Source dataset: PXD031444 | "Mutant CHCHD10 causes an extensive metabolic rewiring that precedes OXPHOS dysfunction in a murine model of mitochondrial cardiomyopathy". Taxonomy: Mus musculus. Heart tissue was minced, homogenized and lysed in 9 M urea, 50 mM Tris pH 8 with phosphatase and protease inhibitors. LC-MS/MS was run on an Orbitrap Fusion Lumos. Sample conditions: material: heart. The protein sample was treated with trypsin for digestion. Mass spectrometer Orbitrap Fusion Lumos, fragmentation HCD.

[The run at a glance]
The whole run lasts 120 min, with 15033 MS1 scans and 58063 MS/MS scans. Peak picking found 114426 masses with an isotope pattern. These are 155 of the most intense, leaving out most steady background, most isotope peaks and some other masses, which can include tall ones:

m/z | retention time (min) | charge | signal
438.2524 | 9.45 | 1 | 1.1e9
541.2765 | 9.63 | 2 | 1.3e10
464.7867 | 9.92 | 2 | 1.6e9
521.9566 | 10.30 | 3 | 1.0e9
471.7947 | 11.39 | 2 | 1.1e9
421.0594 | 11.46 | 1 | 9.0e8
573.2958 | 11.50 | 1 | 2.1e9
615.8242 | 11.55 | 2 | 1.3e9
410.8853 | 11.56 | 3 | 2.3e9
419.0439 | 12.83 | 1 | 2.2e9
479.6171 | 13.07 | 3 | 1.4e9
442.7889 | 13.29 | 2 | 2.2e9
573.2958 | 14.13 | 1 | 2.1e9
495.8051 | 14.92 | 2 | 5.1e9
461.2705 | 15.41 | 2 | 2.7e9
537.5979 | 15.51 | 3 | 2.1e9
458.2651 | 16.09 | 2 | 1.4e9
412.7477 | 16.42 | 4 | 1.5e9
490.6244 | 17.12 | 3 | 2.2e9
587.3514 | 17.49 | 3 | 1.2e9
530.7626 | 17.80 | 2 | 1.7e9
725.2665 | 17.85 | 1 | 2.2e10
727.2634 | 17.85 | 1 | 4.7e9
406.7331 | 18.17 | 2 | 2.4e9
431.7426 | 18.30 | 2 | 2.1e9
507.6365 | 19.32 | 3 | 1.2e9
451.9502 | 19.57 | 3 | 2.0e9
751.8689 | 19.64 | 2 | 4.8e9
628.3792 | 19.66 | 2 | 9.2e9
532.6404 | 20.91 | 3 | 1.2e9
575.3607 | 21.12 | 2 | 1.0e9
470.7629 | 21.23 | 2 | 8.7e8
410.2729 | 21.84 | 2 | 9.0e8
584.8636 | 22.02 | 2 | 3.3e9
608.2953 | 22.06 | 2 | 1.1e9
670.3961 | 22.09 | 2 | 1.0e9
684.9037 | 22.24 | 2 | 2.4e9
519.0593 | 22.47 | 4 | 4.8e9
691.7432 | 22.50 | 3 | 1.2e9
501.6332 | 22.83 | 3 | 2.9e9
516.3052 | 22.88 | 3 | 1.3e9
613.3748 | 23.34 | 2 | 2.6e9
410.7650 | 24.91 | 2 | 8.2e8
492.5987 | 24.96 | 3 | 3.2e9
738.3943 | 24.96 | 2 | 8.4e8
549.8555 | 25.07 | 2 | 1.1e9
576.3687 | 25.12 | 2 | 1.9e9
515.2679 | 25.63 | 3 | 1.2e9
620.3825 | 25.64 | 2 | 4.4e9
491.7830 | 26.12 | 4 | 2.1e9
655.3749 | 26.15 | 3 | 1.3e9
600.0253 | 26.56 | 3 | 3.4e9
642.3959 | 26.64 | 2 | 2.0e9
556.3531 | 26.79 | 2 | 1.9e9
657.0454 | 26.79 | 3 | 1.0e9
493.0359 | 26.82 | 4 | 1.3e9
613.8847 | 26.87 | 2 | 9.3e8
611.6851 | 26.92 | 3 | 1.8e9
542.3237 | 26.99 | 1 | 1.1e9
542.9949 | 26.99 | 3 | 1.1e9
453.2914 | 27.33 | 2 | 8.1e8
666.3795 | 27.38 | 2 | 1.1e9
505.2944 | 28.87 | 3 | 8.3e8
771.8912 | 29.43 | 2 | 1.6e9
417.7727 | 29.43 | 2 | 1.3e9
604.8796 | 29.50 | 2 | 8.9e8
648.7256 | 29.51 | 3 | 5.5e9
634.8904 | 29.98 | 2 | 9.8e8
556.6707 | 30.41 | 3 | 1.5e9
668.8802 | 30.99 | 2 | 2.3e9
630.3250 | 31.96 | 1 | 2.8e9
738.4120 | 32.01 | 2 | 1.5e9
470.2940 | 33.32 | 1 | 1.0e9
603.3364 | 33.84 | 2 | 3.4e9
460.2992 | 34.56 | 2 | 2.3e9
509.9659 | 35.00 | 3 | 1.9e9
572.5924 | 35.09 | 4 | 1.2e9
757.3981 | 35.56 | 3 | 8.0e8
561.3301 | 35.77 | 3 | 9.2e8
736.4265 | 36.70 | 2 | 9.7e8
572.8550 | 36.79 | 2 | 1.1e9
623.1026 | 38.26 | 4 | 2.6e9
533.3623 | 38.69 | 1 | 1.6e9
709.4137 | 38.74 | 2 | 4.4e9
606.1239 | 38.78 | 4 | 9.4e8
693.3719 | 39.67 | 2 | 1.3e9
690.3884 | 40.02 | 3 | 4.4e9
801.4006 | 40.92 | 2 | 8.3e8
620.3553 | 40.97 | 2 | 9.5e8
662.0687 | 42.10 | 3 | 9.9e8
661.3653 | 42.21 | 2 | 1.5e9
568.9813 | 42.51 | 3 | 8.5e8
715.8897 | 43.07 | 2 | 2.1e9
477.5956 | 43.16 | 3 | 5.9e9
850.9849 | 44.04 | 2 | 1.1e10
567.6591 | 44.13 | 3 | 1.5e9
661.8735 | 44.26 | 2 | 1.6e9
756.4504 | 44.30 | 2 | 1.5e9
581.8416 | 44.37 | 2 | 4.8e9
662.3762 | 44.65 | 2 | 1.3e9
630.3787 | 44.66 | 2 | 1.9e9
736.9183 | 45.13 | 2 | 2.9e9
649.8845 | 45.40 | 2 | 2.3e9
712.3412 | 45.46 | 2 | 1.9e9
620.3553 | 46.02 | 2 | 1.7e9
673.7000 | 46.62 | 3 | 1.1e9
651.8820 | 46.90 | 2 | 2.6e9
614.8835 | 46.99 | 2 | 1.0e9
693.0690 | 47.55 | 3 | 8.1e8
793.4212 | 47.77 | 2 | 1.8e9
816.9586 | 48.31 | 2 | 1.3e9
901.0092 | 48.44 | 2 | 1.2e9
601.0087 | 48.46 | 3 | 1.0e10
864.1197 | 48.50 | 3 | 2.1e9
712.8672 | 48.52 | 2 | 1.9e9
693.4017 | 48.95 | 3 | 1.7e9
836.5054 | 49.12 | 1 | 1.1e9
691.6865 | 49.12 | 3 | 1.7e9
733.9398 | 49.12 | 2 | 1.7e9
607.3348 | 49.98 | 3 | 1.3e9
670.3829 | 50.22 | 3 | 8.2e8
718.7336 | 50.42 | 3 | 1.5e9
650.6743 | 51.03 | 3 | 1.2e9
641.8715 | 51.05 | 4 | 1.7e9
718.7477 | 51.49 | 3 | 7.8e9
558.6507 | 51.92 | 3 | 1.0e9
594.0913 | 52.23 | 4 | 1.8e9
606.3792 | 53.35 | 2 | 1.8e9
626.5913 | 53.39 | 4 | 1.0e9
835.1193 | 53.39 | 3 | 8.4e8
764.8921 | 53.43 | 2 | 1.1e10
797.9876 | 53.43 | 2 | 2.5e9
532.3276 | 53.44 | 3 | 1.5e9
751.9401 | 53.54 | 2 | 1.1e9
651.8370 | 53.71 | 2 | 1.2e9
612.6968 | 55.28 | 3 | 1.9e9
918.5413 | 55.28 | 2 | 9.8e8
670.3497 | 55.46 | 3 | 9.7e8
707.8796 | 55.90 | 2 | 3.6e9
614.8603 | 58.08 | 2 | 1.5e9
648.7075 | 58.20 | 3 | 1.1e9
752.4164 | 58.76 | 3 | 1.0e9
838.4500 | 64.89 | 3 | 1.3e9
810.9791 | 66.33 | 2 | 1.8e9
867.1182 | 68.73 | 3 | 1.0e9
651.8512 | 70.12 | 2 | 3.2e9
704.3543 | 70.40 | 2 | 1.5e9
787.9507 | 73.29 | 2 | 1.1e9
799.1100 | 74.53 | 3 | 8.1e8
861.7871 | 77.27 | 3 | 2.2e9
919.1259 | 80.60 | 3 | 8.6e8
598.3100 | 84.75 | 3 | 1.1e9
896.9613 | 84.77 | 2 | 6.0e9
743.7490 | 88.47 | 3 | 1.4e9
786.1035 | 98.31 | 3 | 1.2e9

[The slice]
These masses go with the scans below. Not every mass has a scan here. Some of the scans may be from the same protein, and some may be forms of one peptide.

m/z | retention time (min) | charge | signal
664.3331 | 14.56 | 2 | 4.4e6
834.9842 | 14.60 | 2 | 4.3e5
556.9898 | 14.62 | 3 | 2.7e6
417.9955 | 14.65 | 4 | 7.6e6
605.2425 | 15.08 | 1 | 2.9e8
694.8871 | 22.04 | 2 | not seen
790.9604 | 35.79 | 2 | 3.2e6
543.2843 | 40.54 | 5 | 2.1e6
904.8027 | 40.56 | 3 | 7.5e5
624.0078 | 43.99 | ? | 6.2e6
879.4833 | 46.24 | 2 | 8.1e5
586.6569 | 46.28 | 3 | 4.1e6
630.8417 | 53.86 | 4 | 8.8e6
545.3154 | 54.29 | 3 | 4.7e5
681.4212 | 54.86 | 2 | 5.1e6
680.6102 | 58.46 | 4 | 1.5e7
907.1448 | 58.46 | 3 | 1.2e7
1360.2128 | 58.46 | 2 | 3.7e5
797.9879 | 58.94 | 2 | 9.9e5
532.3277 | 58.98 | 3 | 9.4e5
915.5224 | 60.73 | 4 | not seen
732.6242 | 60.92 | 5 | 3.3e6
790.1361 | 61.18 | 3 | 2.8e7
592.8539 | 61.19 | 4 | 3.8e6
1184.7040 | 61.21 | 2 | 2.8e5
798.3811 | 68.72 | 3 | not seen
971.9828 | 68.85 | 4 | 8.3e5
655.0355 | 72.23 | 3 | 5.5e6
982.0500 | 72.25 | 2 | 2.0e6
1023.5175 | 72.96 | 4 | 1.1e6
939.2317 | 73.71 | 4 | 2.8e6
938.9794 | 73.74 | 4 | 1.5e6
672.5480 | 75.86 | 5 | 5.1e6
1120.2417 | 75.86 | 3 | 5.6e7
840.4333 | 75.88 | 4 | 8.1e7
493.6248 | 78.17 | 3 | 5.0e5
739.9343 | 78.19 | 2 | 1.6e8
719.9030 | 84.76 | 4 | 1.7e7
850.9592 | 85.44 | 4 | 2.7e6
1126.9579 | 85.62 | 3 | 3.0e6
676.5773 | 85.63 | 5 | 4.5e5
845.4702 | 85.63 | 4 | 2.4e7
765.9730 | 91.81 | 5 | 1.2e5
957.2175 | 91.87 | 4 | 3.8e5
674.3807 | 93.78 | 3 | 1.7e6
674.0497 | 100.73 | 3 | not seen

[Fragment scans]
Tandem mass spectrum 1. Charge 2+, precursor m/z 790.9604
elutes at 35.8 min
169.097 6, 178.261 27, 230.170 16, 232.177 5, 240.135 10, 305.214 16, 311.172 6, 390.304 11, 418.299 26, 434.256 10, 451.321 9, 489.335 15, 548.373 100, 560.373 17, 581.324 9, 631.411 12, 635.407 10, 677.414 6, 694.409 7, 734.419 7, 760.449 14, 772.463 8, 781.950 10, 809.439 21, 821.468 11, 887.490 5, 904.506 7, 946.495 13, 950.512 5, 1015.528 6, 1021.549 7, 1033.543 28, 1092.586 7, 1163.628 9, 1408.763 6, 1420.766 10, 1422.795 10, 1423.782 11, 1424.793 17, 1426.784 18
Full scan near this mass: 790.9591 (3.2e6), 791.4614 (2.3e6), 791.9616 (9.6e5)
Top candidate: [+304.2071]-LAAAEGSEPK[+304.2071] (almost certain)
Source protein: Protein phosphatase inhibitor 2 (Ppp1r2, Q9DCL8)
Fragment ions:
548.373 y2
1033.543 b8
418.299 b1
560.373 b3
305.214 intact tag
489.335 b2
760.449 b5
631.411 b4
821.468 y5
390.304 a1
781.950 precursor-H2O++
451.321 y1
1163.628 y9
1092.586 y8
904.506 b7
1021.549 y7
677.414 y3
950.512 y6
Likely interfering peptide: [+304.2071]-EFIDHSPK[+304.2071] (2+), giving b2 581.324, y3 635.407, b3 694.409, y4 772.463, b4 809.439, y5 887.490, b5 946.495

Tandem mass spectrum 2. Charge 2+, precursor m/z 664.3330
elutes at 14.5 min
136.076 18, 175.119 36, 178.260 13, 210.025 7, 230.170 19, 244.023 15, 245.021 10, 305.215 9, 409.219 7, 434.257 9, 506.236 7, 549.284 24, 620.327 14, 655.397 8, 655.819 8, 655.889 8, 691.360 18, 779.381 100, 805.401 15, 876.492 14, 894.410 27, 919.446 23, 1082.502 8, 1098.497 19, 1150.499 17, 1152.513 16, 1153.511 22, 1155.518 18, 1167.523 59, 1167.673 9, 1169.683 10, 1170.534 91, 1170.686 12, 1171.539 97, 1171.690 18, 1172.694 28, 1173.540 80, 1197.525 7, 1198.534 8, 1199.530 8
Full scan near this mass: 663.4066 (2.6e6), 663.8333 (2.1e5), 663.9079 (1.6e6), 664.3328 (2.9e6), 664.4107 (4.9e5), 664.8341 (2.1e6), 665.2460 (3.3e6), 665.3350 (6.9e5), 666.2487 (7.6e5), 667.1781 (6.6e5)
Top candidate: [+304.2071]-EDAANNYAR (almost certain)
Source protein: Tubulin alpha-4A chain (Tuba4a, P68368) (or a close relative)
Fragment ions:
779.381 y7
175.119 y1
894.410 y8
549.284 b2
919.446 b6
136.076 imm Y
691.360 b4
805.401 b5
620.327 b3
305.215 intact tag
434.257 b1
655.819 precursor-NH3++
1082.502 b7
409.219 y3
506.236 y4-NH3

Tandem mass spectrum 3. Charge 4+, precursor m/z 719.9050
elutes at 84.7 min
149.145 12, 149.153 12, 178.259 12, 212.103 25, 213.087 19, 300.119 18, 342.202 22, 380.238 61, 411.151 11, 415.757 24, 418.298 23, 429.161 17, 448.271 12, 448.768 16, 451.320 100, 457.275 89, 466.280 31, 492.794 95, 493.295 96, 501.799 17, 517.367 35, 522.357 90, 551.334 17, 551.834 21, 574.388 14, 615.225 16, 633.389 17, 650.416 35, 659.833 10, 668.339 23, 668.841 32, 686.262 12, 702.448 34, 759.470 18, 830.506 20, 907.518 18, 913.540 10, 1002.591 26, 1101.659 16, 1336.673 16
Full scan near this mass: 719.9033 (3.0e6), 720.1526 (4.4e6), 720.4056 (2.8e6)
Top candidate: [+304.2071]-LVGQGATAVLLDVPDSEGEAQAK[+304.2071] (almost certain)
Source protein: 3-hydroxyacyl-CoA dehydrogenase type-2 (Hsd17b10, A2AFQ2)
Fragment ions:
451.320 y1
522.357 y2
517.367 b2
650.416 y3
702.448 b4
668.841 y10++ isotope
1002.591 b8
418.298 b1
668.339 y10++
342.202 int(LLD)
830.506 b6
213.087 int(PD)
907.518 y6
759.470 b5
300.119 int(PDS)
633.389 y3-NH3
429.161 int(PDSE)
1101.659 b9
615.225 int(PDSEGE)
574.388 b3
659.833 y10-NH3++
913.540 b7-H2O

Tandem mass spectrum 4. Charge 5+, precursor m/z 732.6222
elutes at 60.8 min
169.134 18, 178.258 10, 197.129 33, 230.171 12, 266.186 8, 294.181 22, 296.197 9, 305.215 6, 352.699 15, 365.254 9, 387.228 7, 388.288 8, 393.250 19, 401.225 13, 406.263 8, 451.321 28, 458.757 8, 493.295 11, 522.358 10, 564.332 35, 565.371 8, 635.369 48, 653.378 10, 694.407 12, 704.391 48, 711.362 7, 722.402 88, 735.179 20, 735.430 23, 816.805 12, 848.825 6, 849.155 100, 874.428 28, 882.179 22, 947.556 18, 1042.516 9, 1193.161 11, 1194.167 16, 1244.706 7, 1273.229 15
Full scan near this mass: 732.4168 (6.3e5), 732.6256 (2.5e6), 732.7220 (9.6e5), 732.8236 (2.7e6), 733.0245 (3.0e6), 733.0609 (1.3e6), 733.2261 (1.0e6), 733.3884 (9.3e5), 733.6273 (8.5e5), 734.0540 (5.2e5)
Top candidate: [+304.2071]-TSAASPPVVPSAEQPRPIVEEELSK[+304.2071]K[+304.2071] (highly likely)
Source protein: Protein phosphatase inhibitor 2 (Ppp1r2, Q9DCL8)
Fragment ions:
849.155 y17+++
722.402 b5
704.391 b5-H2O
635.369 b4
564.332 b3
197.129 int(PV)
451.321 y1
294.181 int(PPV)
882.179 y18+++
393.250 int(PPVV)
947.556 y20+++
169.134 int(PV-CO)
1273.229 y17++
816.805 y16+++
694.407 a5
493.295 b2
296.197 int(PVV)
406.263 b1
305.215 intact tag

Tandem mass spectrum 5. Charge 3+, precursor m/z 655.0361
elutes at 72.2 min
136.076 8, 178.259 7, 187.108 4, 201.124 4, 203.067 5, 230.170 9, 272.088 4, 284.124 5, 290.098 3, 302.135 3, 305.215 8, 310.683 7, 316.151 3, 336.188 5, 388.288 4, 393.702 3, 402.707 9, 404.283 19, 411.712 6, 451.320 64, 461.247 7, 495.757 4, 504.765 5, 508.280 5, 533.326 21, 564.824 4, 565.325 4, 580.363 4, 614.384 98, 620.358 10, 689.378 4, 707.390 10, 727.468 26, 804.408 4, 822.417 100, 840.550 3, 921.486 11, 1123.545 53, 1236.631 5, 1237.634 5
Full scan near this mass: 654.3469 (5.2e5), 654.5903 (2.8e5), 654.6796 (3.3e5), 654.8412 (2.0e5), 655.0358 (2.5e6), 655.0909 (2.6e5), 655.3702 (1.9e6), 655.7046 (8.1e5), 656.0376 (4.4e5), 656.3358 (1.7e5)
Top candidate: [+304.2071]-VESSDVSDLLYK[+304.2071] (almost certain)
Source protein: Proteasome subunit beta type-8 (Psmb8, P28063)
Fragment ions:
822.417 b5
614.384 y2
451.320 y1
1123.545 b8
727.468 y3
533.326 b2
404.283 b1
921.486 b6
620.358 b3
707.390 b4
136.076 imm Y
305.215 intact tag
284.124 int(SDV-H2O)
1237.634 b9 isotope
1236.631 b9
203.067 int(SD)
187.108 int(VS)
804.408 b5-H2O
689.378 b4-H2O
272.088 int(SSD-H2O)
290.098 int(SSD)
316.151 int(SDL)
302.135 int(SDV)
840.550 y4

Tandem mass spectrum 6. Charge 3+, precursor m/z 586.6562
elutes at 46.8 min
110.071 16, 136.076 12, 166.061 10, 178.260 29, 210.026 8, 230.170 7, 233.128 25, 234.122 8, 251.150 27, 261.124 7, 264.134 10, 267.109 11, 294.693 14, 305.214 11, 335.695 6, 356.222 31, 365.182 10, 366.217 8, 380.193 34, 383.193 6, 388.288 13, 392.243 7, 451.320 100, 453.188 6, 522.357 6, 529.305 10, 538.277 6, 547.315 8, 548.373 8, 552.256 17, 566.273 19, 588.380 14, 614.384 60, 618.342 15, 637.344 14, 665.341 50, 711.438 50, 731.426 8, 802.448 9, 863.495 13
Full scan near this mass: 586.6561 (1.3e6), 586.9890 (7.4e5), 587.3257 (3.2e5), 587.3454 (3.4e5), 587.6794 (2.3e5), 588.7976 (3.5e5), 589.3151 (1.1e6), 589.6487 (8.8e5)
Top candidate: IHEWVPPSTPYK[+304.2071] (almost certain)
Source protein: NADH dehydrogenase [ubiquinone] 1 alpha subcomplex subunit 12 (Ndufa12, Q7TMF3)
Fragment ions:
451.320 y1
614.384 y2
711.438 y3
665.341 b5
380.193 b3
356.222 y3++
251.150 b2
233.128 int(PY-CO)
566.273 b4
552.256 int(HEWV)
110.071 imm H
637.344 a5
136.076 imm Y
305.214 intact tag
267.109 int(HE)
547.315 y7++
261.124 int(PY)
383.193 int(PPST)
538.277 a4
453.188 int(HEW)

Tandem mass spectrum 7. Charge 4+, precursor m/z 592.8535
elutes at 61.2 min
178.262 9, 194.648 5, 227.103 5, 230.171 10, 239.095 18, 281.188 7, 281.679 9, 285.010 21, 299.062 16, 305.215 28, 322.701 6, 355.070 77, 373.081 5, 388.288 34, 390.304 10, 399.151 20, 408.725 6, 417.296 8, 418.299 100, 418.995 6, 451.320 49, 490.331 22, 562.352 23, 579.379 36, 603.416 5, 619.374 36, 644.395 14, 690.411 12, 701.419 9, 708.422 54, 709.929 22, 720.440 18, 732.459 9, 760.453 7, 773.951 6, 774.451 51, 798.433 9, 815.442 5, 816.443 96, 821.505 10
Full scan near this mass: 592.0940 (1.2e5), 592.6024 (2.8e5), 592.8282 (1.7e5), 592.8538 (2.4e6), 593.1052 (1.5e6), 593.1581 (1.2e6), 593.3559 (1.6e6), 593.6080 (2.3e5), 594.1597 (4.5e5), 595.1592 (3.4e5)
Top candidate: [+304.2071]-LPEGDLGK[+304.2071]EIEQK[+304.2071] (almost certain)
Source protein: Eukaryotic translation initiation factor 5A-1 (Eif5a, P63242)
Fragment ions:
418.299 b1
816.443 b5
708.422 y3
774.451 b9++
451.320 y1
619.374 int(GK[+304.2071]E)
579.379 y2
305.215 intact tag
562.352 y2-NH3
709.929 b8++
490.331 int(GK[+304.2071])
399.151 int(PEGD)
720.440 y7++
644.395 b3
690.411 y3-H2O
821.505 y4
390.304 a1
732.459 int(LGK[+304.2071]E)
281.679 y2-NH3++
798.433 b5-H2O
701.419 b4
227.103 int(PE)
603.416 int(LGK[+304.2071])

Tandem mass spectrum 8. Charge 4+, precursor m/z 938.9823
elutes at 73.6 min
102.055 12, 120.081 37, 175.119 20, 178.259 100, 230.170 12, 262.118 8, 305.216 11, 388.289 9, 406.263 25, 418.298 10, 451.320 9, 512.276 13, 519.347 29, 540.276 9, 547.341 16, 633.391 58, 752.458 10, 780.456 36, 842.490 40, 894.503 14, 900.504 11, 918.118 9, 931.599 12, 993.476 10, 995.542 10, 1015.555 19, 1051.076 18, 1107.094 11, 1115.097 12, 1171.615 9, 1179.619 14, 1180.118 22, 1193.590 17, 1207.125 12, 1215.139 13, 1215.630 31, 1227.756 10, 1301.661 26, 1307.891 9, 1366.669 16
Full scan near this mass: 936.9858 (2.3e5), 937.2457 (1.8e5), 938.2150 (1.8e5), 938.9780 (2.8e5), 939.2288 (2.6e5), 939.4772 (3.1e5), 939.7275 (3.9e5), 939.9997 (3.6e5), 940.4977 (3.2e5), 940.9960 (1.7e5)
Top candidate: [+304.2071]-TLNFNEEGDAEEAMVDNWRPAQPLK[+304.2071]NR (highly likely)
Source protein: Carbonic anhydrase 2 (Ca2, P00920)
Fragment ions:
633.391 b3
842.490 y11++
120.081 imm F
780.456 b4
519.347 b2
406.263 b1
1180.118 y17++ isotope
175.119 y1
1193.590 b26+++
1179.619 y17++
894.503 b5
1215.139 y18++
931.599 y5
102.055 imm E
1115.097 y16++
305.216 intact tag
1227.756 y8
752.458 a4
262.118 int(NF)

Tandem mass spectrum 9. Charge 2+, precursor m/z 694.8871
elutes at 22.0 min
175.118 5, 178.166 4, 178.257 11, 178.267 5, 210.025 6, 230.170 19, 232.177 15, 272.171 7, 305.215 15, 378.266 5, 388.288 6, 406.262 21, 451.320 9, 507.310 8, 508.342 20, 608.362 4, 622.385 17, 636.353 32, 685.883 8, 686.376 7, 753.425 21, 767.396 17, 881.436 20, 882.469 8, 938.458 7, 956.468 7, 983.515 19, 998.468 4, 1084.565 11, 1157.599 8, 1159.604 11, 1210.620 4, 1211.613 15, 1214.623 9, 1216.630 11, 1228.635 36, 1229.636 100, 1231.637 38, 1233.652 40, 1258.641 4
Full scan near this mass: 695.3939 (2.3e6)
Top candidate: [+304.2071]-TTEMNGK[+304.2071] (almost certain)
Source protein: NADH dehydrogenase [ubiquinone] 1 alpha subcomplex subunit 12 (Ndufa12, Q7TMF3)
Fragment ions:
636.353 b3
753.425 y4
406.262 b1
508.342 y2
881.436 b5
983.515 y6
622.385 y3
767.396 b4
305.215 intact tag
451.320 y1
685.883 precursor-H2O++
507.310 b2
882.469 y5
938.458 b6
686.376 precursor-NH3++
378.266 a1
608.362 a3

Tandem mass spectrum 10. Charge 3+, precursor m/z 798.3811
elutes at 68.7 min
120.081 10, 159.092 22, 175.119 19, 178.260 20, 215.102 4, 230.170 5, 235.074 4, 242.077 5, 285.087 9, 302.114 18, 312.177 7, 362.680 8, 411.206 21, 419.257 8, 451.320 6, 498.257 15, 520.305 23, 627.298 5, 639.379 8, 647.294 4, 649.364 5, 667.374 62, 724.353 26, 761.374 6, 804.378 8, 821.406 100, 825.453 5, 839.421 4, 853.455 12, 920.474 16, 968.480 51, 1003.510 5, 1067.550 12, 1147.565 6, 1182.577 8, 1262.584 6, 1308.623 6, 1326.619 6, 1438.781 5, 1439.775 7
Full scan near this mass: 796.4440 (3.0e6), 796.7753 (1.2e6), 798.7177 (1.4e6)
Top candidate: [+304.2071]-NTFWDVDGSM[+15.9949]VPPEWHR (almost certain)
Source protein: NADH dehydrogenase [ubiquinone] 1 alpha subcomplex subunit 12 (Ndufa12, Q7TMF3)
Fragment ions:
821.406 y6
667.374 b3
968.480 b5
724.353 y5
520.305 b2
159.092 imm W
411.206 y6++
175.119 y1
302.114 int(WD)
920.474 y7
498.257 y3
853.455 b4
1067.550 b6
120.081 imm F
1182.577 b7
804.378 y6-NH3
419.257 b1
362.680 y5++
639.379 a3
312.177 y2
1262.584 y11-CH4SO
1308.623 b9-H2O
1147.565 y10-CH4SO
1326.619 b9
825.453 a4
649.364 b3-H2O
627.298 y4
1003.510 y8-CH4SO
235.074 int(SM[+15.9949])
647.294 int(PPEWH)
215.102 int(DV)

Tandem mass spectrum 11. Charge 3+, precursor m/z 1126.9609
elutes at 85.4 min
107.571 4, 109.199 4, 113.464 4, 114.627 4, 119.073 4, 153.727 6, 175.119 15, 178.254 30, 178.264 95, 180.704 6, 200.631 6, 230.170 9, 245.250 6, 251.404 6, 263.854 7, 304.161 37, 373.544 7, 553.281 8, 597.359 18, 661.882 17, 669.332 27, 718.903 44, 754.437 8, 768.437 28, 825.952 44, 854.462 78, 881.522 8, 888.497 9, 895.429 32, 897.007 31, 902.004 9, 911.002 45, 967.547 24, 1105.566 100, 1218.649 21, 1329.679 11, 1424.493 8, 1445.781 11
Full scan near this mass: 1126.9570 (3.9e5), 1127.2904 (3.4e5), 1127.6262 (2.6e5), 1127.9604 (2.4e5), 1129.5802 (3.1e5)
Top candidate: [+304.2071]-K[+304.2071]LNNDENVDGLLVQLPLPEHIDER (almost certain)
Source protein: Bifunctional methylenetetrahydrofolate dehydrogenase/cyclohydrolase, mitochondrial (Mthfd2, P18155)
Fragment ions:
1105.566 y9
854.462 b10++
911.002 b11++
825.952 b9++
718.903 b7++
304.161 y2
895.429 y7
768.437 b8++
669.332 y5
967.547 b12++
1218.649 y10
597.359 b5++
661.882 b6++
175.119 y1
1445.781 y12
1329.679 y11-NH3
902.004 b11-H2O++
553.281 y9++

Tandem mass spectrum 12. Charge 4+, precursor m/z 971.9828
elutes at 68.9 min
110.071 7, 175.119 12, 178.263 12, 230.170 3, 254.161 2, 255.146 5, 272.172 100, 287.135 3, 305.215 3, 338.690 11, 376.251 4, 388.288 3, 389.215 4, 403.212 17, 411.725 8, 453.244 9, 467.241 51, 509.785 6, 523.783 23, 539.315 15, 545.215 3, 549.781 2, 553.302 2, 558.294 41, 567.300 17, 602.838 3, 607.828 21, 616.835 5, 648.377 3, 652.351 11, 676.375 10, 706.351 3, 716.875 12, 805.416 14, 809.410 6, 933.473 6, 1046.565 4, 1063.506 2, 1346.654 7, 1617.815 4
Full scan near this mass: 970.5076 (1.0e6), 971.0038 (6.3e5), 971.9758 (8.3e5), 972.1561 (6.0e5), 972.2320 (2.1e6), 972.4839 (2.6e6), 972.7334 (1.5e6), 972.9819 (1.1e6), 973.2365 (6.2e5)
Top candidate: [+304.2071]-AYHEQLSVAEITNAC[+57.0215]FEPANQM[+15.9949]VK[+304.2071]C[+57.0215]D[-18.0106]PR (less likely)
Source protein: Tubulin alpha-4A chain (Tuba4a, P68368) (or a close relative), if the peptide is right
Fragment ions:
272.172 y2
467.241 b5++
558.294 b7-H2O++
523.783 b6++
607.828 b8-H2O++
403.212 b4++
567.300 b7++
539.315 b2
805.416 b4
716.875 b10++
175.119 y1
338.690 b3++
652.351 b9++
676.375 b3
110.071 imm H
933.473 b5
809.410 y11++
616.835 b8++
255.146 y2-NH3
376.251 b1
1617.815 y11
1046.565 b6
648.377 a3
305.215 intact tag
287.135 int(TNA)
254.161 y2-H2O

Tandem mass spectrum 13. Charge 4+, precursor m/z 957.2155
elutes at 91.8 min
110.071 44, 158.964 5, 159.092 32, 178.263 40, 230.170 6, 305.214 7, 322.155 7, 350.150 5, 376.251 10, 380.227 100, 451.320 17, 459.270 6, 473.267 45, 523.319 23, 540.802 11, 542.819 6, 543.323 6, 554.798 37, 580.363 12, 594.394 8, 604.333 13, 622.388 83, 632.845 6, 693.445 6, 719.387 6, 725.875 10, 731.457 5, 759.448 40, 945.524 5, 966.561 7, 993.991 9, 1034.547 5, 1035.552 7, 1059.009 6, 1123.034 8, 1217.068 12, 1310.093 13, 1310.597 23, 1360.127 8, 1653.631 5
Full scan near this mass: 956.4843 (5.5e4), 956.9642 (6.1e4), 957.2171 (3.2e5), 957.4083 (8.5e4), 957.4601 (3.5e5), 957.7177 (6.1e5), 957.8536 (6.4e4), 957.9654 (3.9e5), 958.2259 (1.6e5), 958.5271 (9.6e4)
Top candidate: [+304.2071]-AFVHWYVGEGMEEGEFSEAREDMAALEK[+304.2071] (almost certain)
Source protein: Tubulin alpha-4A chain (Tuba4a, P68368) (or a close relative)
Fragment ions:
380.227 b4++
622.388 b3
473.267 b5++
110.071 imm H
759.448 b4
554.798 b6++
159.092 imm W
523.319 b2
1310.597 y21++ isotope
451.320 y1
1310.093 y21++
604.333 b7++
1217.068 y19++
580.363 y2
725.875 b10++
376.251 b1
993.991 y15++
1123.034 y17++
594.394 a3
322.155 int(WY-CO)
966.561 y6
305.214 intact tag
632.845 b8++
719.387 y10++
693.445 y3
350.150 int(WY)
731.457 a4
945.524 b5

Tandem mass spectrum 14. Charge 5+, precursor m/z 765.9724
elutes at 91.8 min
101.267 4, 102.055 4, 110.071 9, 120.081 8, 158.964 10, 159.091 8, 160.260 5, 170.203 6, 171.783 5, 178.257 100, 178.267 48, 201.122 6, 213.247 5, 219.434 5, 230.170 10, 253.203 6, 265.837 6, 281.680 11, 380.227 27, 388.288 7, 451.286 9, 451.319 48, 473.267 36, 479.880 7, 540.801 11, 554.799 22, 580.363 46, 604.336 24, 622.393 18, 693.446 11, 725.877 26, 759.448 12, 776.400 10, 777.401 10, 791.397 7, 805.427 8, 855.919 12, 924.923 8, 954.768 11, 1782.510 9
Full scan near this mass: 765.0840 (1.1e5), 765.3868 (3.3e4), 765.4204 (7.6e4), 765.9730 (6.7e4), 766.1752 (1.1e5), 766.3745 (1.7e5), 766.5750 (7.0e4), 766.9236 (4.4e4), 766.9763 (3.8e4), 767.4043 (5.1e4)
Same neutral mass as scan 13, at another charge and at about the same time. Recurring here: scan 13's b4++, b5++, b6++, b7++, b10++, y1, y2 and y3.
Top candidate: [+304.2071]-AFVHWYVGEGMEEGEFSEAREDMAALEK[+304.2071] (highly likely)
Source protein: Tubulin alpha-4A chain (Tuba4a, P68368) (or a close relative)
Fragment ions:
451.319 y1
580.363 y2
473.267 b5++
380.227 b4++
725.877 b10++
604.336 b7++
554.799 b6++
622.393 b3
759.448 b4
855.919 b12++
693.446 y3
281.680 y2-H2O++
110.071 imm H
159.091 imm W
120.081 imm F
791.397 b11++
102.055 imm E

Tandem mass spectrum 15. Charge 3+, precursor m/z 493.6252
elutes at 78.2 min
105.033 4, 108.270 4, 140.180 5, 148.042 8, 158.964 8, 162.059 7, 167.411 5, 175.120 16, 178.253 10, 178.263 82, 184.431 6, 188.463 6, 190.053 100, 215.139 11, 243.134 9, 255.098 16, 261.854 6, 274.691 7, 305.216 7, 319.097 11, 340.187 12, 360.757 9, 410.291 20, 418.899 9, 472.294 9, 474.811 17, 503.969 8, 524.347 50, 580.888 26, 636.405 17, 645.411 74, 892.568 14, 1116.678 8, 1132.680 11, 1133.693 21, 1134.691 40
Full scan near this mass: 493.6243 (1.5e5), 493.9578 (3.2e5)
Top candidate: [+42.0106]-M[+15.9949]ELVEVLK[+304.2071]R (almost certain)
Source protein: NADH dehydrogenase [ubiquinone] 1 alpha subcomplex subunit 12 (Ndufa12, Q7TMF3)
Fragment ions:
190.053 b1
645.411 y8++
524.347 y6++
580.888 y7++
410.291 y4++
474.811 y5++
636.405 y8-H2O++
255.098 b2-CH4SO
175.120 y1
215.139 int(EL-CO)
319.097 b2
472.294 precursor-CH4SO+++
243.134 int(EL)
360.757 y3++
162.059 a1
305.216 intact tag

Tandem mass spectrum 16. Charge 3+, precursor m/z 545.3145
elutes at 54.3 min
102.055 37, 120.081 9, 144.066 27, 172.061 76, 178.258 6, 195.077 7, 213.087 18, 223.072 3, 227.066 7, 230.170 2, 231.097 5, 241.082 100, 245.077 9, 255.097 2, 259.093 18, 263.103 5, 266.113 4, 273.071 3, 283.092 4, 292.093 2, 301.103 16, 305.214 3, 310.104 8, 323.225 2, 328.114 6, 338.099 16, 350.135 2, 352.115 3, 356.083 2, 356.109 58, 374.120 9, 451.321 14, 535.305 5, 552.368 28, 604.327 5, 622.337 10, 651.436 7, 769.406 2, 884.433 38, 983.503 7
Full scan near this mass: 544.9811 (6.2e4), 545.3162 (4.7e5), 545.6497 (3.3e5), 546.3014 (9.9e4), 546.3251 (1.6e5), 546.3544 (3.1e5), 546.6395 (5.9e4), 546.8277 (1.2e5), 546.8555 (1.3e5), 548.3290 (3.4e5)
Top candidate: [+304.2071]-TESFDVVTK[+304.2071] (almost certain)
Source protein: Claudin domain-containing protein 1 (Cldnd1, Q9CQX5)
Fragment ions:
884.433 b5
102.055 imm E
552.368 y2
451.321 y1
622.337 b3
120.081 imm F
651.436 y3
983.503 b6
604.327 b3-H2O
535.305 b2
305.214 intact tag
350.135 int(SFD)
769.406 b4

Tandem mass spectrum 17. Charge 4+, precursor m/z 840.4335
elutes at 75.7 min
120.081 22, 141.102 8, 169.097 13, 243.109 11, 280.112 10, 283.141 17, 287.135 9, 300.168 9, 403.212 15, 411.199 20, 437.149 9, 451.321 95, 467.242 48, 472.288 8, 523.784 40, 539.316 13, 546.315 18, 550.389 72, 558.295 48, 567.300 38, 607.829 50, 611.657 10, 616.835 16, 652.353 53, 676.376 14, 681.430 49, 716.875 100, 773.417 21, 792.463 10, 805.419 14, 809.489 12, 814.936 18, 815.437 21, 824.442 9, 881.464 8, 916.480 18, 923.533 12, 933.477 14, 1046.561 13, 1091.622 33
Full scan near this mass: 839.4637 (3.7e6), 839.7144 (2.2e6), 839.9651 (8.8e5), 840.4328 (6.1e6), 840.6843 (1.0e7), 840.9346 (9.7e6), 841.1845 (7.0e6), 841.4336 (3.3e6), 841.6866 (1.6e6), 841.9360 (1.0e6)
Top candidate: [+304.2071]-AYHEQLSVAEITNAC[+57.0215]FEPANQMVK[+304.2071] (almost certain)
Source protein: Tubulin alpha-4A chain (Tuba4a, P68368) (or a close relative)
Fragment ions:
716.875 b10++
451.321 y1
550.389 y2
652.353 b9++
607.829 b8-H2O++
681.430 y3
467.242 b5++
558.295 b7-H2O++
523.784 b6++
567.300 b7++
1091.622 y7
120.081 imm F
815.437 b12-H2O++ isotope
773.417 b11++
411.199 int(PANQ)
814.936 b12-H2O++
916.480 b14++
546.315 y7++
283.141 int(PAN)
616.835 b8++
403.212 b4++
805.419 b4
933.477 b5
676.376 b3
1046.561 b6
539.316 b2
169.097 int(PA)
923.533 y5
809.489 y4
243.109 int(NQ)
792.463 y4-NH3
287.135 int(TNA)
437.149 int(C[+57.0215]FE)
141.102 int(PA-CO)

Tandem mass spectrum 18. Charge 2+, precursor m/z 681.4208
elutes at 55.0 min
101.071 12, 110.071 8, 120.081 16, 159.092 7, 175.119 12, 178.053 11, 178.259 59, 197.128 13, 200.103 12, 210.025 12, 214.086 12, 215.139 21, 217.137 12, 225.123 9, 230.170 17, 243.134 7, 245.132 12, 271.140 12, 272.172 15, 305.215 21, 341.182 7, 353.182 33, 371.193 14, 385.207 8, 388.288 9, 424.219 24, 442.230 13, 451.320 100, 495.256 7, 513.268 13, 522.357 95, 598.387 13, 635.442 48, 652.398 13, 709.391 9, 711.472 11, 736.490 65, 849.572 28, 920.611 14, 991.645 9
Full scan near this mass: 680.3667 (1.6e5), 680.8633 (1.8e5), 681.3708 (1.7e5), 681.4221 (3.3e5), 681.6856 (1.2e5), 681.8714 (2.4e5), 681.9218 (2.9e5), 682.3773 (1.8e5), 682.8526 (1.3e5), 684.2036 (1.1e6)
Top candidate: EIQAALTLAK[+304.2071] (almost certain)
Source protein: 3-hydroxyacyl-CoA dehydrogenase type-2 (Hsd17b10, A2AFQ2)
Fragment ions:
451.320 y1
522.357 y2
736.490 y4
635.442 y3
353.182 b3-H2O
849.572 y5
424.219 b4-H2O
305.215 intact tag
215.139 a2
920.611 y6
371.193 b3
442.230 b4
513.268 b5
200.103 int(QA)
271.140 int(QAA)
101.071 imm Q
709.391 b7-H2O
225.123 b2-H2O
991.645 y7
495.256 b5-H2O
243.134 b2

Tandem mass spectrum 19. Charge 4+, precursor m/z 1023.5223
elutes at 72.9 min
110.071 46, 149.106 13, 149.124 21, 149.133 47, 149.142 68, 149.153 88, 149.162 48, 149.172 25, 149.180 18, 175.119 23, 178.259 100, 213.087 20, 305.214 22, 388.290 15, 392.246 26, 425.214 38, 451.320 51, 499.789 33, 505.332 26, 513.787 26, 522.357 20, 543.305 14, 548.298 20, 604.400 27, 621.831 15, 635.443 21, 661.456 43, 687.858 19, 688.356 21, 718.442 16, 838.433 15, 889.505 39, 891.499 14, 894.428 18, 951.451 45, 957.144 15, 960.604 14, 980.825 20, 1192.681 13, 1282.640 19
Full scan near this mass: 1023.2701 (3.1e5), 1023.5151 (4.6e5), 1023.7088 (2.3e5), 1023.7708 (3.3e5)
Top candidate: [+304.2071]-SIVNNGHSFNVEFDDSQDNAVLK[+304.2071]GGPLSDSYR with an M+1 precursor (more likely than not); [+304.2071]-SIVNNGHSFNVEFDDSQDN[+0.9840]AVLK[+304.2071]GGPLSDSYR (less likely)
Deamidation and a 13C precursor both add about 1 Da.
Source protein: Carbonic anhydrase 2 (Ca2, P00920)
Fragment ions, taking the likeliest candidate:
110.071 imm H
951.451 y9
889.505 b6
425.214 y3
604.400 b3
505.332 b2
513.787 b7++
392.246 b1
175.119 y1
305.214 intact tag
688.356 b10++ isotope
548.298 b8-H2O++
687.858 b10++
894.428 y8
718.442 b4
621.831 b9-H2O++

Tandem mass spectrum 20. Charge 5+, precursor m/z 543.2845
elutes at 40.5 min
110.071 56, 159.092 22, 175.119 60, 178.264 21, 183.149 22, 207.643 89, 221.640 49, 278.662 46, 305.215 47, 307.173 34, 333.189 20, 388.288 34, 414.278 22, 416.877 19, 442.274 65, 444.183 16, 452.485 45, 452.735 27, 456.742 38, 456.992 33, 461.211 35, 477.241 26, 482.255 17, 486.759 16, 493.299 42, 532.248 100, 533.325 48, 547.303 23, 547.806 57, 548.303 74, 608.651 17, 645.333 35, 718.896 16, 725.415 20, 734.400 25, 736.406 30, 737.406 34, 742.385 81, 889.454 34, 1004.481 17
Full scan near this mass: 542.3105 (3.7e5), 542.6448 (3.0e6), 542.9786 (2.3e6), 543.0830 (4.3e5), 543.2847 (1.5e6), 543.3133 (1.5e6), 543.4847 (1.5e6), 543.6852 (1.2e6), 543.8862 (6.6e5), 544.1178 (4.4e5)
Top candidate: [+304.2071]-HNGPENWHK[+304.2071]DFPIANGDR (almost certain)
Source protein: Carbonic anhydrase 2 (Ca2, P00920)
Fragment ions:
532.248 y5
742.385 y7
442.274 b1
175.119 y1
110.071 imm H
221.640 b1++
305.215 intact tag
278.662 b2++
645.333 y6
461.211 y4
307.173 b3++
889.454 y8
477.241 b6++
159.092 imm W
414.278 a1
1004.481 y9
608.651 b10+++
444.183 y4-NH3
718.896 y10++

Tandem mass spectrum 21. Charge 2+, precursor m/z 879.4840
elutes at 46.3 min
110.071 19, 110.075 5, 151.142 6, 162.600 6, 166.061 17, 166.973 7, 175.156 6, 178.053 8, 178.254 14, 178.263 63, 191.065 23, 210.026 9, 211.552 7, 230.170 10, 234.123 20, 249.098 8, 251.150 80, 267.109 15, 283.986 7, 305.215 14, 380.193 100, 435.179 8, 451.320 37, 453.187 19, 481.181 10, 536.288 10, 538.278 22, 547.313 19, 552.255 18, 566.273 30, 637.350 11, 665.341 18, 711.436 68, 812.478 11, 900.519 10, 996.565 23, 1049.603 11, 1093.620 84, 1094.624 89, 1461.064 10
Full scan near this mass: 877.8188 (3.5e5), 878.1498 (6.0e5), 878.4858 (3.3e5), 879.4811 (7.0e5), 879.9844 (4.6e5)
The same neutral mass as scan 6, at another charge and at about the same time. The peaks in common include that scan's b2, b3, b4, b5, y1, y3 and y7++.
Top candidate: IHEWVPPSTPYK[+304.2071] (almost certain)
Source protein: NADH dehydrogenase [ubiquinone] 1 alpha subcomplex subunit 12 (Ndufa12, Q7TMF3)
Fragment ions:
380.193 b3
1094.624 y7 isotope
1093.620 y7
251.150 b2
711.436 y3
451.320 y1
566.273 b4
996.565 y6
538.278 a4
110.071 imm H
547.313 y7++
453.187 int(HEW)
665.341 b5
552.255 int(HEWV)
267.109 int(HE)
305.215 intact tag
812.478 y4
637.350 a5
435.179 int(HEW-H2O)
249.098 int(HE-H2O)

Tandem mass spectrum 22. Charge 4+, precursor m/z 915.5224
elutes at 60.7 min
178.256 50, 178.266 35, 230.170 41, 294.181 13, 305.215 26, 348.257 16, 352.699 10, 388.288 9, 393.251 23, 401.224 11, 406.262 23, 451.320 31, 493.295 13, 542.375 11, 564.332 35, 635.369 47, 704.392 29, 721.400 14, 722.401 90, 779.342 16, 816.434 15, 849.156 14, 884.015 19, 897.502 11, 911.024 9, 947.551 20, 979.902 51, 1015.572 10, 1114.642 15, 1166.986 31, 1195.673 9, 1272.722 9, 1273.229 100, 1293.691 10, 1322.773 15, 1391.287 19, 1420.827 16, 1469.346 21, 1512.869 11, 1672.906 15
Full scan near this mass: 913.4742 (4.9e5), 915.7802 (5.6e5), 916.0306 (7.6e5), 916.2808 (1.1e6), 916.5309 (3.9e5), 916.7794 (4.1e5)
Same neutral mass as scan 4, at another charge and at about the same time. Shared peaks include scan 4's b2, b3, b4, b5, y1, y17++, y17+++ and y20+++.
Top candidate: [+304.2071]-TSAASPPVVPSAEQPRPIVEEELSK[+304.2071]K[+304.2071] (highly likely)
Source protein: Protein phosphatase inhibitor 2 (Ppp1r2, Q9DCL8)
Fragment ions:
1273.229 y17++
722.401 b5
979.902 y21+++
635.369 b4
564.332 b3
451.320 y1
704.392 b5-H2O
305.215 intact tag
406.262 b1
393.251 int(PPVV)
1469.346 y21++
947.551 y20+++
1420.827 y20++
1322.773 y18++
1114.642 b9
849.156 y17+++
294.181 int(PPV)
493.295 b2
1512.869 y22++
542.375 y4++
1015.572 b8
911.024 precursor-H2O++++

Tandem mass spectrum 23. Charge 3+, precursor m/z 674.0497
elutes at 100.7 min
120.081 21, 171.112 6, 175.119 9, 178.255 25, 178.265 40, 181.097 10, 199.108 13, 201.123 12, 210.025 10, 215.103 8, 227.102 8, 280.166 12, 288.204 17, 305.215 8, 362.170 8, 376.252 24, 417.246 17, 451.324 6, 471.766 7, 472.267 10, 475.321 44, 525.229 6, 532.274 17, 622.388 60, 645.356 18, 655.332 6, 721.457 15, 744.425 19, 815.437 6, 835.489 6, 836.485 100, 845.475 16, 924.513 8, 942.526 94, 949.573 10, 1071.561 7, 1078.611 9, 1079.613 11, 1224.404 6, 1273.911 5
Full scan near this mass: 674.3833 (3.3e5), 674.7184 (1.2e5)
Top candidate: [+304.2071]-AVFVDLEPTVIDEIR (almost certain)
Source protein: Tubulin alpha-4A chain (Tuba4a, P68368)
Fragment ions:
836.485 b5
942.526 y8
622.388 b3
475.321 b2
376.252 b1
120.081 imm F
744.425 y6
645.356 y5
417.246 y3
288.204 y2
532.274 y4
845.475 y7
721.457 b4
199.108 int(PT)
201.123 int(TV)
1079.613 b7 isotope
949.573 b6
181.097 int(PT-H2O)
175.119 y1
1078.611 b7
924.513 y8-H2O
215.103 int(VD)
227.102 int(EP)
362.170 int(FVD)
305.215 intact tag
471.766 y8++
1071.561 y9
171.112 int(PT-CO)
655.332 int(PTVIDE)

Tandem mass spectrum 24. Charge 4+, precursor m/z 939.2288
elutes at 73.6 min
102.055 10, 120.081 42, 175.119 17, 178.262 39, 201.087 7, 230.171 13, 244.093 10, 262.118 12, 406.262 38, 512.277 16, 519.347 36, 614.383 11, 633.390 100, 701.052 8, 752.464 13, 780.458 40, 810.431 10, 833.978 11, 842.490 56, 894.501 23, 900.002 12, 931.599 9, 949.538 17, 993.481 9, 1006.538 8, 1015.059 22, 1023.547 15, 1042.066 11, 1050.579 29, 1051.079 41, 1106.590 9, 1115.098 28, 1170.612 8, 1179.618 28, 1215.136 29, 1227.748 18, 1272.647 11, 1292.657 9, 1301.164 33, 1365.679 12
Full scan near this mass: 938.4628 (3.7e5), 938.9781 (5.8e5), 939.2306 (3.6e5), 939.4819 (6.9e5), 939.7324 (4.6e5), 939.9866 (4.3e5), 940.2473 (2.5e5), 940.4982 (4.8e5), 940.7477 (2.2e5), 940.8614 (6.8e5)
Top candidate: [+304.2071]-TLNFNEEGDAEEAMVDNWRPAQPLK[+304.2071]NR with an M+1 precursor (almost certain)
Source protein: Carbonic anhydrase 2 (Ca2, P00920)
Fragment ions:
633.390 b3
842.490 y11++
120.081 imm F
1051.079 y15++ isotope
780.458 b4
406.262 b1
519.347 b2
1301.164 y20++
1215.136 y18++
1050.579 y15++
1115.098 y16++
1179.618 y17++
894.501 b5
1015.059 y14++
1227.748 y8
175.119 y1
949.538 y13++
1023.547 b6
752.464 a4
1365.679 y21++
900.002 y12++
262.118 int(NF)
1272.647 y19++
614.383 y8++
833.978 y11-NH3++
1042.066 y15-NH3++
244.093 int(NE)
102.055 imm E
810.431 y18+++
931.599 y5
1292.657 y20-NH3++
1106.590 y16-NH3++
1170.612 y17-H2O++
1006.538 y14-NH3++
201.087 int(AE)

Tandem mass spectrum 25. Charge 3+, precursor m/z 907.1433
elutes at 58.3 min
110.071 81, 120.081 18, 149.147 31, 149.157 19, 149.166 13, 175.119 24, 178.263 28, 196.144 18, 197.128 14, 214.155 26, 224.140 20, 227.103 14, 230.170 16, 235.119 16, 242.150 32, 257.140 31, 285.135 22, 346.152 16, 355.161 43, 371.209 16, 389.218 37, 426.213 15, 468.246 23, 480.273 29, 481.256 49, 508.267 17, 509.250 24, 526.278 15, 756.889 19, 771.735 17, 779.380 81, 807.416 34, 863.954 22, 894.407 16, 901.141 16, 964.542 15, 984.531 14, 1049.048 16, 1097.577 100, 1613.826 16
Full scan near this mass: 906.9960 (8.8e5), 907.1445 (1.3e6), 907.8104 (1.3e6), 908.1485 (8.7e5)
Compared with scan 2, the neutral mass is about 1391.76 Da heavier. Recurring here: that scan's y1, y7 and y8.
Top candidate: QLFHPEQLITGK[+304.2071]EDAANNYAR (almost certain)
Source protein: Tubulin alpha-4A chain (Tuba4a, P68368) (or a close relative)
Fragment ions:
1097.577 y17++
110.071 imm H
779.380 y7
355.161 int(PEQ)
389.218 b3
807.416 y12++
242.150 b2
257.140 int(FH-CO)
214.155 a2
175.119 y1
509.250 b4-NH3
468.246 int(PEQL)
285.135 int(FH)
863.954 y13++
224.140 b2-H2O
756.889 y11++
120.081 imm F
508.267 b4-H2O
235.119 int(HP)
894.407 y8
1613.826 y12
901.141 precursor-H2O+++
1049.048 y16++
371.209 b3-H2O
526.278 b4
984.531 y15++
227.103 int(PE)

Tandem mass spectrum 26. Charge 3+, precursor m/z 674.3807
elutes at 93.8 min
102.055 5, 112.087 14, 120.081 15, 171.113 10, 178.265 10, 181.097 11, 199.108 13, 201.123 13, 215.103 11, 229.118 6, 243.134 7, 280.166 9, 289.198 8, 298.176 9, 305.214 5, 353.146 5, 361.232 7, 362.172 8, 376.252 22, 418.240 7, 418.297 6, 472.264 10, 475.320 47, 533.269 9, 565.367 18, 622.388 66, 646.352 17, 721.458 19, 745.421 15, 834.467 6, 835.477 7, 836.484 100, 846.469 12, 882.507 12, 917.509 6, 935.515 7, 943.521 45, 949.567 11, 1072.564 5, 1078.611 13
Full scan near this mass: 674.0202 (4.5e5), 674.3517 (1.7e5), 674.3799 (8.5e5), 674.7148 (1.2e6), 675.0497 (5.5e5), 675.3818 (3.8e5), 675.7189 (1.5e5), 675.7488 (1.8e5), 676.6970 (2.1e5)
Top candidate: no confident match

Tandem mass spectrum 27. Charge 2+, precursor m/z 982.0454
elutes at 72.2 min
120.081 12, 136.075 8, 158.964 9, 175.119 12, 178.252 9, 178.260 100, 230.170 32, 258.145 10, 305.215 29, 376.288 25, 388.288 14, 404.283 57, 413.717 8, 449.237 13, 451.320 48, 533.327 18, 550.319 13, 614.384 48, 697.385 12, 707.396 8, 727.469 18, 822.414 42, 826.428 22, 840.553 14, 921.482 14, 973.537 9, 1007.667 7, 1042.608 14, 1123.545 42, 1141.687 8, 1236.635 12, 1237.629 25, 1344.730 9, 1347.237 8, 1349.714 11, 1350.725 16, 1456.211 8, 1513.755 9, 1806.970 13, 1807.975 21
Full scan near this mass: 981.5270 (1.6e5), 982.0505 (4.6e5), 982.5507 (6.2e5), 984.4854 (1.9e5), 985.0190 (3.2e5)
Same neutral mass as scan 5, in a different charge state and at about the same time. The peaks in common include that scan's b5, b6, b8, b9, y1, y2, y3 and y4.
Top candidate: [+304.2071]-VESSDVSDLLYK[+304.2071] (almost certain)
Source protein: Proteasome subunit beta type-8 (Psmb8, P28063)
Fragment ions:
404.283 b1
451.320 y1
614.384 y2
822.414 b5
1123.545 b8
305.215 intact tag
376.288 a1
533.327 b2
727.469 y3
1350.725 b10 isotope
840.553 y4
921.482 b6
1042.608 y6
1236.635 b9
1349.714 b10
973.537 precursor-NH3++
1141.687 y7
136.075 imm Y
707.396 b4

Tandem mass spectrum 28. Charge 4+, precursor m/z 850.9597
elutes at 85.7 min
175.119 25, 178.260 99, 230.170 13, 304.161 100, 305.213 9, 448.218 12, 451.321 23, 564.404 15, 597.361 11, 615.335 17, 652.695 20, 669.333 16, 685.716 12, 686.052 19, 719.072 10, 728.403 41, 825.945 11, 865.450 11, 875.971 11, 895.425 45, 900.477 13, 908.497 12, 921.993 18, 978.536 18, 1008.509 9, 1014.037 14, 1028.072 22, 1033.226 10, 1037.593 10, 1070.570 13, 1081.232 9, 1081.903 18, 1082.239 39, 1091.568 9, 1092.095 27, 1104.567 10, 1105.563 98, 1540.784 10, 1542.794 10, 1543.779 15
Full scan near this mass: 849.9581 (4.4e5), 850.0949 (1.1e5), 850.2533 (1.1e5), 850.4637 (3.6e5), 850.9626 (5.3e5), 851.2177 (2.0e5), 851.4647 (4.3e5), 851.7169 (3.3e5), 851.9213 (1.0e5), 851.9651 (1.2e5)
Top candidate: no reliable match

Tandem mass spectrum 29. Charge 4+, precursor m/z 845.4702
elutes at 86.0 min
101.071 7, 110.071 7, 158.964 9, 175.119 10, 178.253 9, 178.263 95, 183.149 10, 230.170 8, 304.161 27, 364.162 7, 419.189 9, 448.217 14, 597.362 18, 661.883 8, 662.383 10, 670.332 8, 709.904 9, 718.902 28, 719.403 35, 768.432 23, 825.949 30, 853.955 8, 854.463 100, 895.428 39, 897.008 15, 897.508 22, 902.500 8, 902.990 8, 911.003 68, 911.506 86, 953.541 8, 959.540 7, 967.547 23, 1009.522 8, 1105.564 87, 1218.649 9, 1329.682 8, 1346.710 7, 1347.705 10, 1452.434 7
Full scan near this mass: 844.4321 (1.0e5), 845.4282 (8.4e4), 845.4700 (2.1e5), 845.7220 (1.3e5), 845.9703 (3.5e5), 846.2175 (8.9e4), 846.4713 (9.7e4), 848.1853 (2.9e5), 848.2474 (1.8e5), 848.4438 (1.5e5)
Same neutral mass as scan 11, at another charge. Shared peaks include scan 11's b10++, b11++, b12++, y1, y2, y7, y9 and y10.
Top candidate: [+304.2071]-K[+304.2071]LNNDENVDGLLVQLPLPEHIDER (almost certain)
Source protein: Bifunctional methylenetetrahydrofolate dehydrogenase/cyclohydrolase, mitochondrial (Mthfd2, P18155)
Fragment ions:
854.463 b10++
1105.564 y9
911.506 b11++ isotope
911.003 b11++
895.428 y7
719.403 b7++ isotope
825.949 b9++
718.902 b7++
304.161 y2
768.432 b8++
967.547 b12++
597.362 b5++
448.217 y7++
1347.705 y11 isotope
175.119 y1
662.383 b6++ isotope
1218.649 y10
709.904 b7-H2O++
419.189 y3
661.883 b6++
1329.682 y11-NH3
101.071 imm Q
364.162 int(PEH)
110.071 imm H
1346.710 y11

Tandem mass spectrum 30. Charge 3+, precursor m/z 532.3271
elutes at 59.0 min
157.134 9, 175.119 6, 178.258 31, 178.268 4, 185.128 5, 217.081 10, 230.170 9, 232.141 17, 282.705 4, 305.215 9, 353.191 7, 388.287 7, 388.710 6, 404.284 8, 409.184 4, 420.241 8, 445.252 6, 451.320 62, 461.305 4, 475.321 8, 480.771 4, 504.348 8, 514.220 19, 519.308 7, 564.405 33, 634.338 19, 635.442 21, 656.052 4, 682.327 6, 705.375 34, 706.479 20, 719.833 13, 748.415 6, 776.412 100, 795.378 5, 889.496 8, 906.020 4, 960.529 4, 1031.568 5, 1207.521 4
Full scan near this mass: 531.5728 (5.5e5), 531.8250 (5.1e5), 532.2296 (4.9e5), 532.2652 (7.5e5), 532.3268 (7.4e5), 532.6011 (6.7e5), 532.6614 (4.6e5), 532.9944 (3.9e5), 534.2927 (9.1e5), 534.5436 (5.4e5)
Top candidate: [+304.2071]-DVN[+0.9840]AAIAAIK[+304.2071] (almost certain)
Source protein: Tubulin alpha-4A chain (Tuba4a, P68368)
Fragment ions:
776.412 b5
451.320 y1
705.375 b4
564.405 y2
635.442 y3
706.479 y4
634.338 b3
305.215 intact tag
157.134 int(AI-CO)
420.241 b1
889.496 b6
519.308 b2
748.415 a5
185.128 int(AI)
1031.568 b8
282.705 y2++
960.529 b7

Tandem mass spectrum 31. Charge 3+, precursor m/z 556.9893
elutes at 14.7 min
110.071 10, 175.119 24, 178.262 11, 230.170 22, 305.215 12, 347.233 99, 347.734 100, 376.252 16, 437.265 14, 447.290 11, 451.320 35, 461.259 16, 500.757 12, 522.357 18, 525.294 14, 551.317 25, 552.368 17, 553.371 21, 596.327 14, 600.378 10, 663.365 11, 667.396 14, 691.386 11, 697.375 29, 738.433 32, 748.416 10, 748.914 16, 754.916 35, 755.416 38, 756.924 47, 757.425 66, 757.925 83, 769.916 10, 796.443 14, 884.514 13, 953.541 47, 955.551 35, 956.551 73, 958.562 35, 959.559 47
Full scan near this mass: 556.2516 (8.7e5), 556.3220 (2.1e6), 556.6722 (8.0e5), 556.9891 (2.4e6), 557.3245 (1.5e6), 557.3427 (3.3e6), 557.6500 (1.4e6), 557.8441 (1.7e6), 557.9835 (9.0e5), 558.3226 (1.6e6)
Top candidate: [+304.2071]-RGVQQVTGHGGLR (highly likely)
Source protein: NADH dehydrogenase [ubiquinone] 1 alpha subcomplex subunit 12 (Ndufa12, Q7TMF3)
Fragment ions:
697.375 y7
551.317 precursor-NH3+++
175.119 y1
796.443 y8
437.265 b5++
596.327 y6
305.215 intact tag
691.386 b11++
110.071 imm H
600.378 b3-NH3

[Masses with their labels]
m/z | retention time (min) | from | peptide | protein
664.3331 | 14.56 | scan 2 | [+304.2071]-EDAANNYAR | Tuba4a (or a close relative)
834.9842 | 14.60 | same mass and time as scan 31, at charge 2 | [+304.2071]-RGVQQVTGHGGLR | Ndufa12
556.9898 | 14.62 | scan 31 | [+304.2071]-RGVQQVTGHGGLR | Ndufa12
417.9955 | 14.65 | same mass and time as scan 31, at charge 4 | [+304.2071]-RGVQQVTGHGGLR | Ndufa12
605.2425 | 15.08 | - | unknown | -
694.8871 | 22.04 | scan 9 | [+304.2071]-TTEMNGK[+304.2071] | Ndufa12
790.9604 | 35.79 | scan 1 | [+304.2071]-LAAAEGSEPK[+304.2071] | Ppp1r2
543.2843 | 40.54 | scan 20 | [+304.2071]-HNGPENWHK[+304.2071]DFPIANGDR | Ca2
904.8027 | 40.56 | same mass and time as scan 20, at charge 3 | [+304.2071]-HNGPENWHK[+304.2071]DFPIANGDR | Ca2
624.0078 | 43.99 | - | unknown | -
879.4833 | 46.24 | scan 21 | IHEWVPPSTPYK[+304.2071] | Ndufa12
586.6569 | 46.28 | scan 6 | IHEWVPPSTPYK[+304.2071] | Ndufa12
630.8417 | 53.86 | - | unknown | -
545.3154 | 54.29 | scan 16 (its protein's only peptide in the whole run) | [+304.2071]-TESFDVVTK[+304.2071] | Cldnd1 (rests on one peptide)
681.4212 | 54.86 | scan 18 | EIQAALTLAK[+304.2071] | Hsd17b10
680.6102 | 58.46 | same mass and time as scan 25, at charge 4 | QLFHPEQLITGK[+304.2071]EDAANNYAR | Tuba4a (or a close relative)
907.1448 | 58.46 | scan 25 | QLFHPEQLITGK[+304.2071]EDAANNYAR | Tuba4a (or a close relative)
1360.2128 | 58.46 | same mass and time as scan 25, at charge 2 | QLFHPEQLITGK[+304.2071]EDAANNYAR | Tuba4a (or a close relative)
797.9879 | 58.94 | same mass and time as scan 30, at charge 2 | [+304.2071]-DVN[+0.9840]AAIAAIK[+304.2071] | Tuba4a
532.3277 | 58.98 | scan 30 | [+304.2071]-DVN[+0.9840]AAIAAIK[+304.2071] | Tuba4a
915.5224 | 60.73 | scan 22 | [+304.2071]-TSAASPPVVPSAEQPRPIVEEELSK[+304.2071]K[+304.2071] | Ppp1r2
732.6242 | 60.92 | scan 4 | [+304.2071]-TSAASPPVVPSAEQPRPIVEEELSK[+304.2071]K[+304.2071] | Ppp1r2
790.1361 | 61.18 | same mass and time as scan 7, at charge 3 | [+304.2071]-LPEGDLGK[+304.2071]EIEQK[+304.2071] | Eif5a
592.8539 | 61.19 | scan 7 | [+304.2071]-LPEGDLGK[+304.2071]EIEQK[+304.2071] | Eif5a
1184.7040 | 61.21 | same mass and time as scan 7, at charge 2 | [+304.2071]-LPEGDLGK[+304.2071]EIEQK[+304.2071] | Eif5a
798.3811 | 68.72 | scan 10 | [+304.2071]-NTFWDVDGSM[+15.9949]VPPEWHR | Ndufa12
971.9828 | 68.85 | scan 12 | [+304.2071]-AYHEQLSVAEITNAC[+57.0215]FEPANQM[+15.9949]VK[+304.2071]C[+57.0215]D[-18.0106]PR (only a guess) | Tuba4a (or a close relative), if the peptide is right
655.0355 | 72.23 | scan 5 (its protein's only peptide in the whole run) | [+304.2071]-VESSDVSDLLYK[+304.2071] | Psmb8 (rests on one peptide)
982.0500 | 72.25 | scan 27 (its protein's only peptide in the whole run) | [+304.2071]-VESSDVSDLLYK[+304.2071] | Psmb8 (rests on one peptide)
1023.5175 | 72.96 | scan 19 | [+304.2071]-SIVNNGHSFNVEFDDSQDNAVLK[+304.2071]GGPLSDSYR with an M+1 precursor (uncertain) | Ca2
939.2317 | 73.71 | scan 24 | [+304.2071]-TLNFNEEGDAEEAMVDNWRPAQPLK[+304.2071]NR with an M+1 precursor | Ca2
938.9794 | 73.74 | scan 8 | [+304.2071]-TLNFNEEGDAEEAMVDNWRPAQPLK[+304.2071]NR | Ca2
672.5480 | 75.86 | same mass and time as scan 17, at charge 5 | [+304.2071]-AYHEQLSVAEITNAC[+57.0215]FEPANQMVK[+304.2071] | Tuba4a (or a close relative)
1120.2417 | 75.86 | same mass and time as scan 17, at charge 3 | [+304.2071]-AYHEQLSVAEITNAC[+57.0215]FEPANQMVK[+304.2071] | Tuba4a (or a close relative)
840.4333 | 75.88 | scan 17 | [+304.2071]-AYHEQLSVAEITNAC[+57.0215]FEPANQMVK[+304.2071] | Tuba4a (or a close relative)
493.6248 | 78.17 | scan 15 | [+42.0106]-M[+15.9949]ELVEVLK[+304.2071]R | Ndufa12
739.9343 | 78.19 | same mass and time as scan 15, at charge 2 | [+42.0106]-M[+15.9949]ELVEVLK[+304.2071]R | Ndufa12
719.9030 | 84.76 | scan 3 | [+304.2071]-LVGQGATAVLLDVPDSEGEAQAK[+304.2071] | Hsd17b10
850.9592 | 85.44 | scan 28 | unknown | -
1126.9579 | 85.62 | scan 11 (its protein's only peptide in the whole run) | [+304.2071]-K[+304.2071]LNNDENVDGLLVQLPLPEHIDER | Mthfd2 (rests on one peptide)
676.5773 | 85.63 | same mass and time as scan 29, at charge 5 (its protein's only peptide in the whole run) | [+304.2071]-K[+304.2071]LNNDENVDGLLVQLPLPEHIDER | Mthfd2 (rests on one peptide)
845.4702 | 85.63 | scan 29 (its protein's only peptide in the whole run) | [+304.2071]-K[+304.2071]LNNDENVDGLLVQLPLPEHIDER | Mthfd2 (rests on one peptide)
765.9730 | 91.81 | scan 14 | [+304.2071]-AFVHWYVGEGMEEGEFSEAREDMAALEK[+304.2071] | Tuba4a (or a close relative)
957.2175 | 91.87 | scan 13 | [+304.2071]-AFVHWYVGEGMEEGEFSEAREDMAALEK[+304.2071] | Tuba4a (or a close relative)
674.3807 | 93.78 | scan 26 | unknown | -
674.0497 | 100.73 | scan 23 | [+304.2071]-AVFVDLEPTVIDEIR | Tuba4a

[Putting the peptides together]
- Scans 1, 4 and 22: 2 peptides of Protein phosphatase inhibitor 2 (Ppp1r2, Q9DCL8). These scans cover residues 19-44 and 105-114 of its 206 residues.
- Scans 2, 13, 14, 17, 23, 25 and 30: 6 peptides of Tubulin alpha-4A chain (Tuba4a, P68368). These scans cover residues 65-79, 85-105, 281-304, 327-336 and 403-430 of its 448 residues. 4 of the peptides could also come from a close relative. Scan 12 may belong here too.
- Scans 3 and 18: 2 peptides of 3-hydroxyacyl-CoA dehydrogenase type-2 (Hsd17b10, A2AFQ2). These scans cover residues 30-52 and 70-79 of its 271 residues.
- Scans 6, 9, 10, 15, 21 and 31: 5 peptides of NADH dehydrogenase [ubiquinone] 1 alpha subcomplex subunit 12 (Ndufa12, Q7TMF3). These scans cover residues 1-21, 65-88 and 134-145 of its 145 residues.
- Scans 8, 19, 20 and 24: 3 peptides of Carbonic anhydrase 2 (Ca2, P00920). These scans cover residues 10-27, 58-89 and 227-253 of its 260 residues.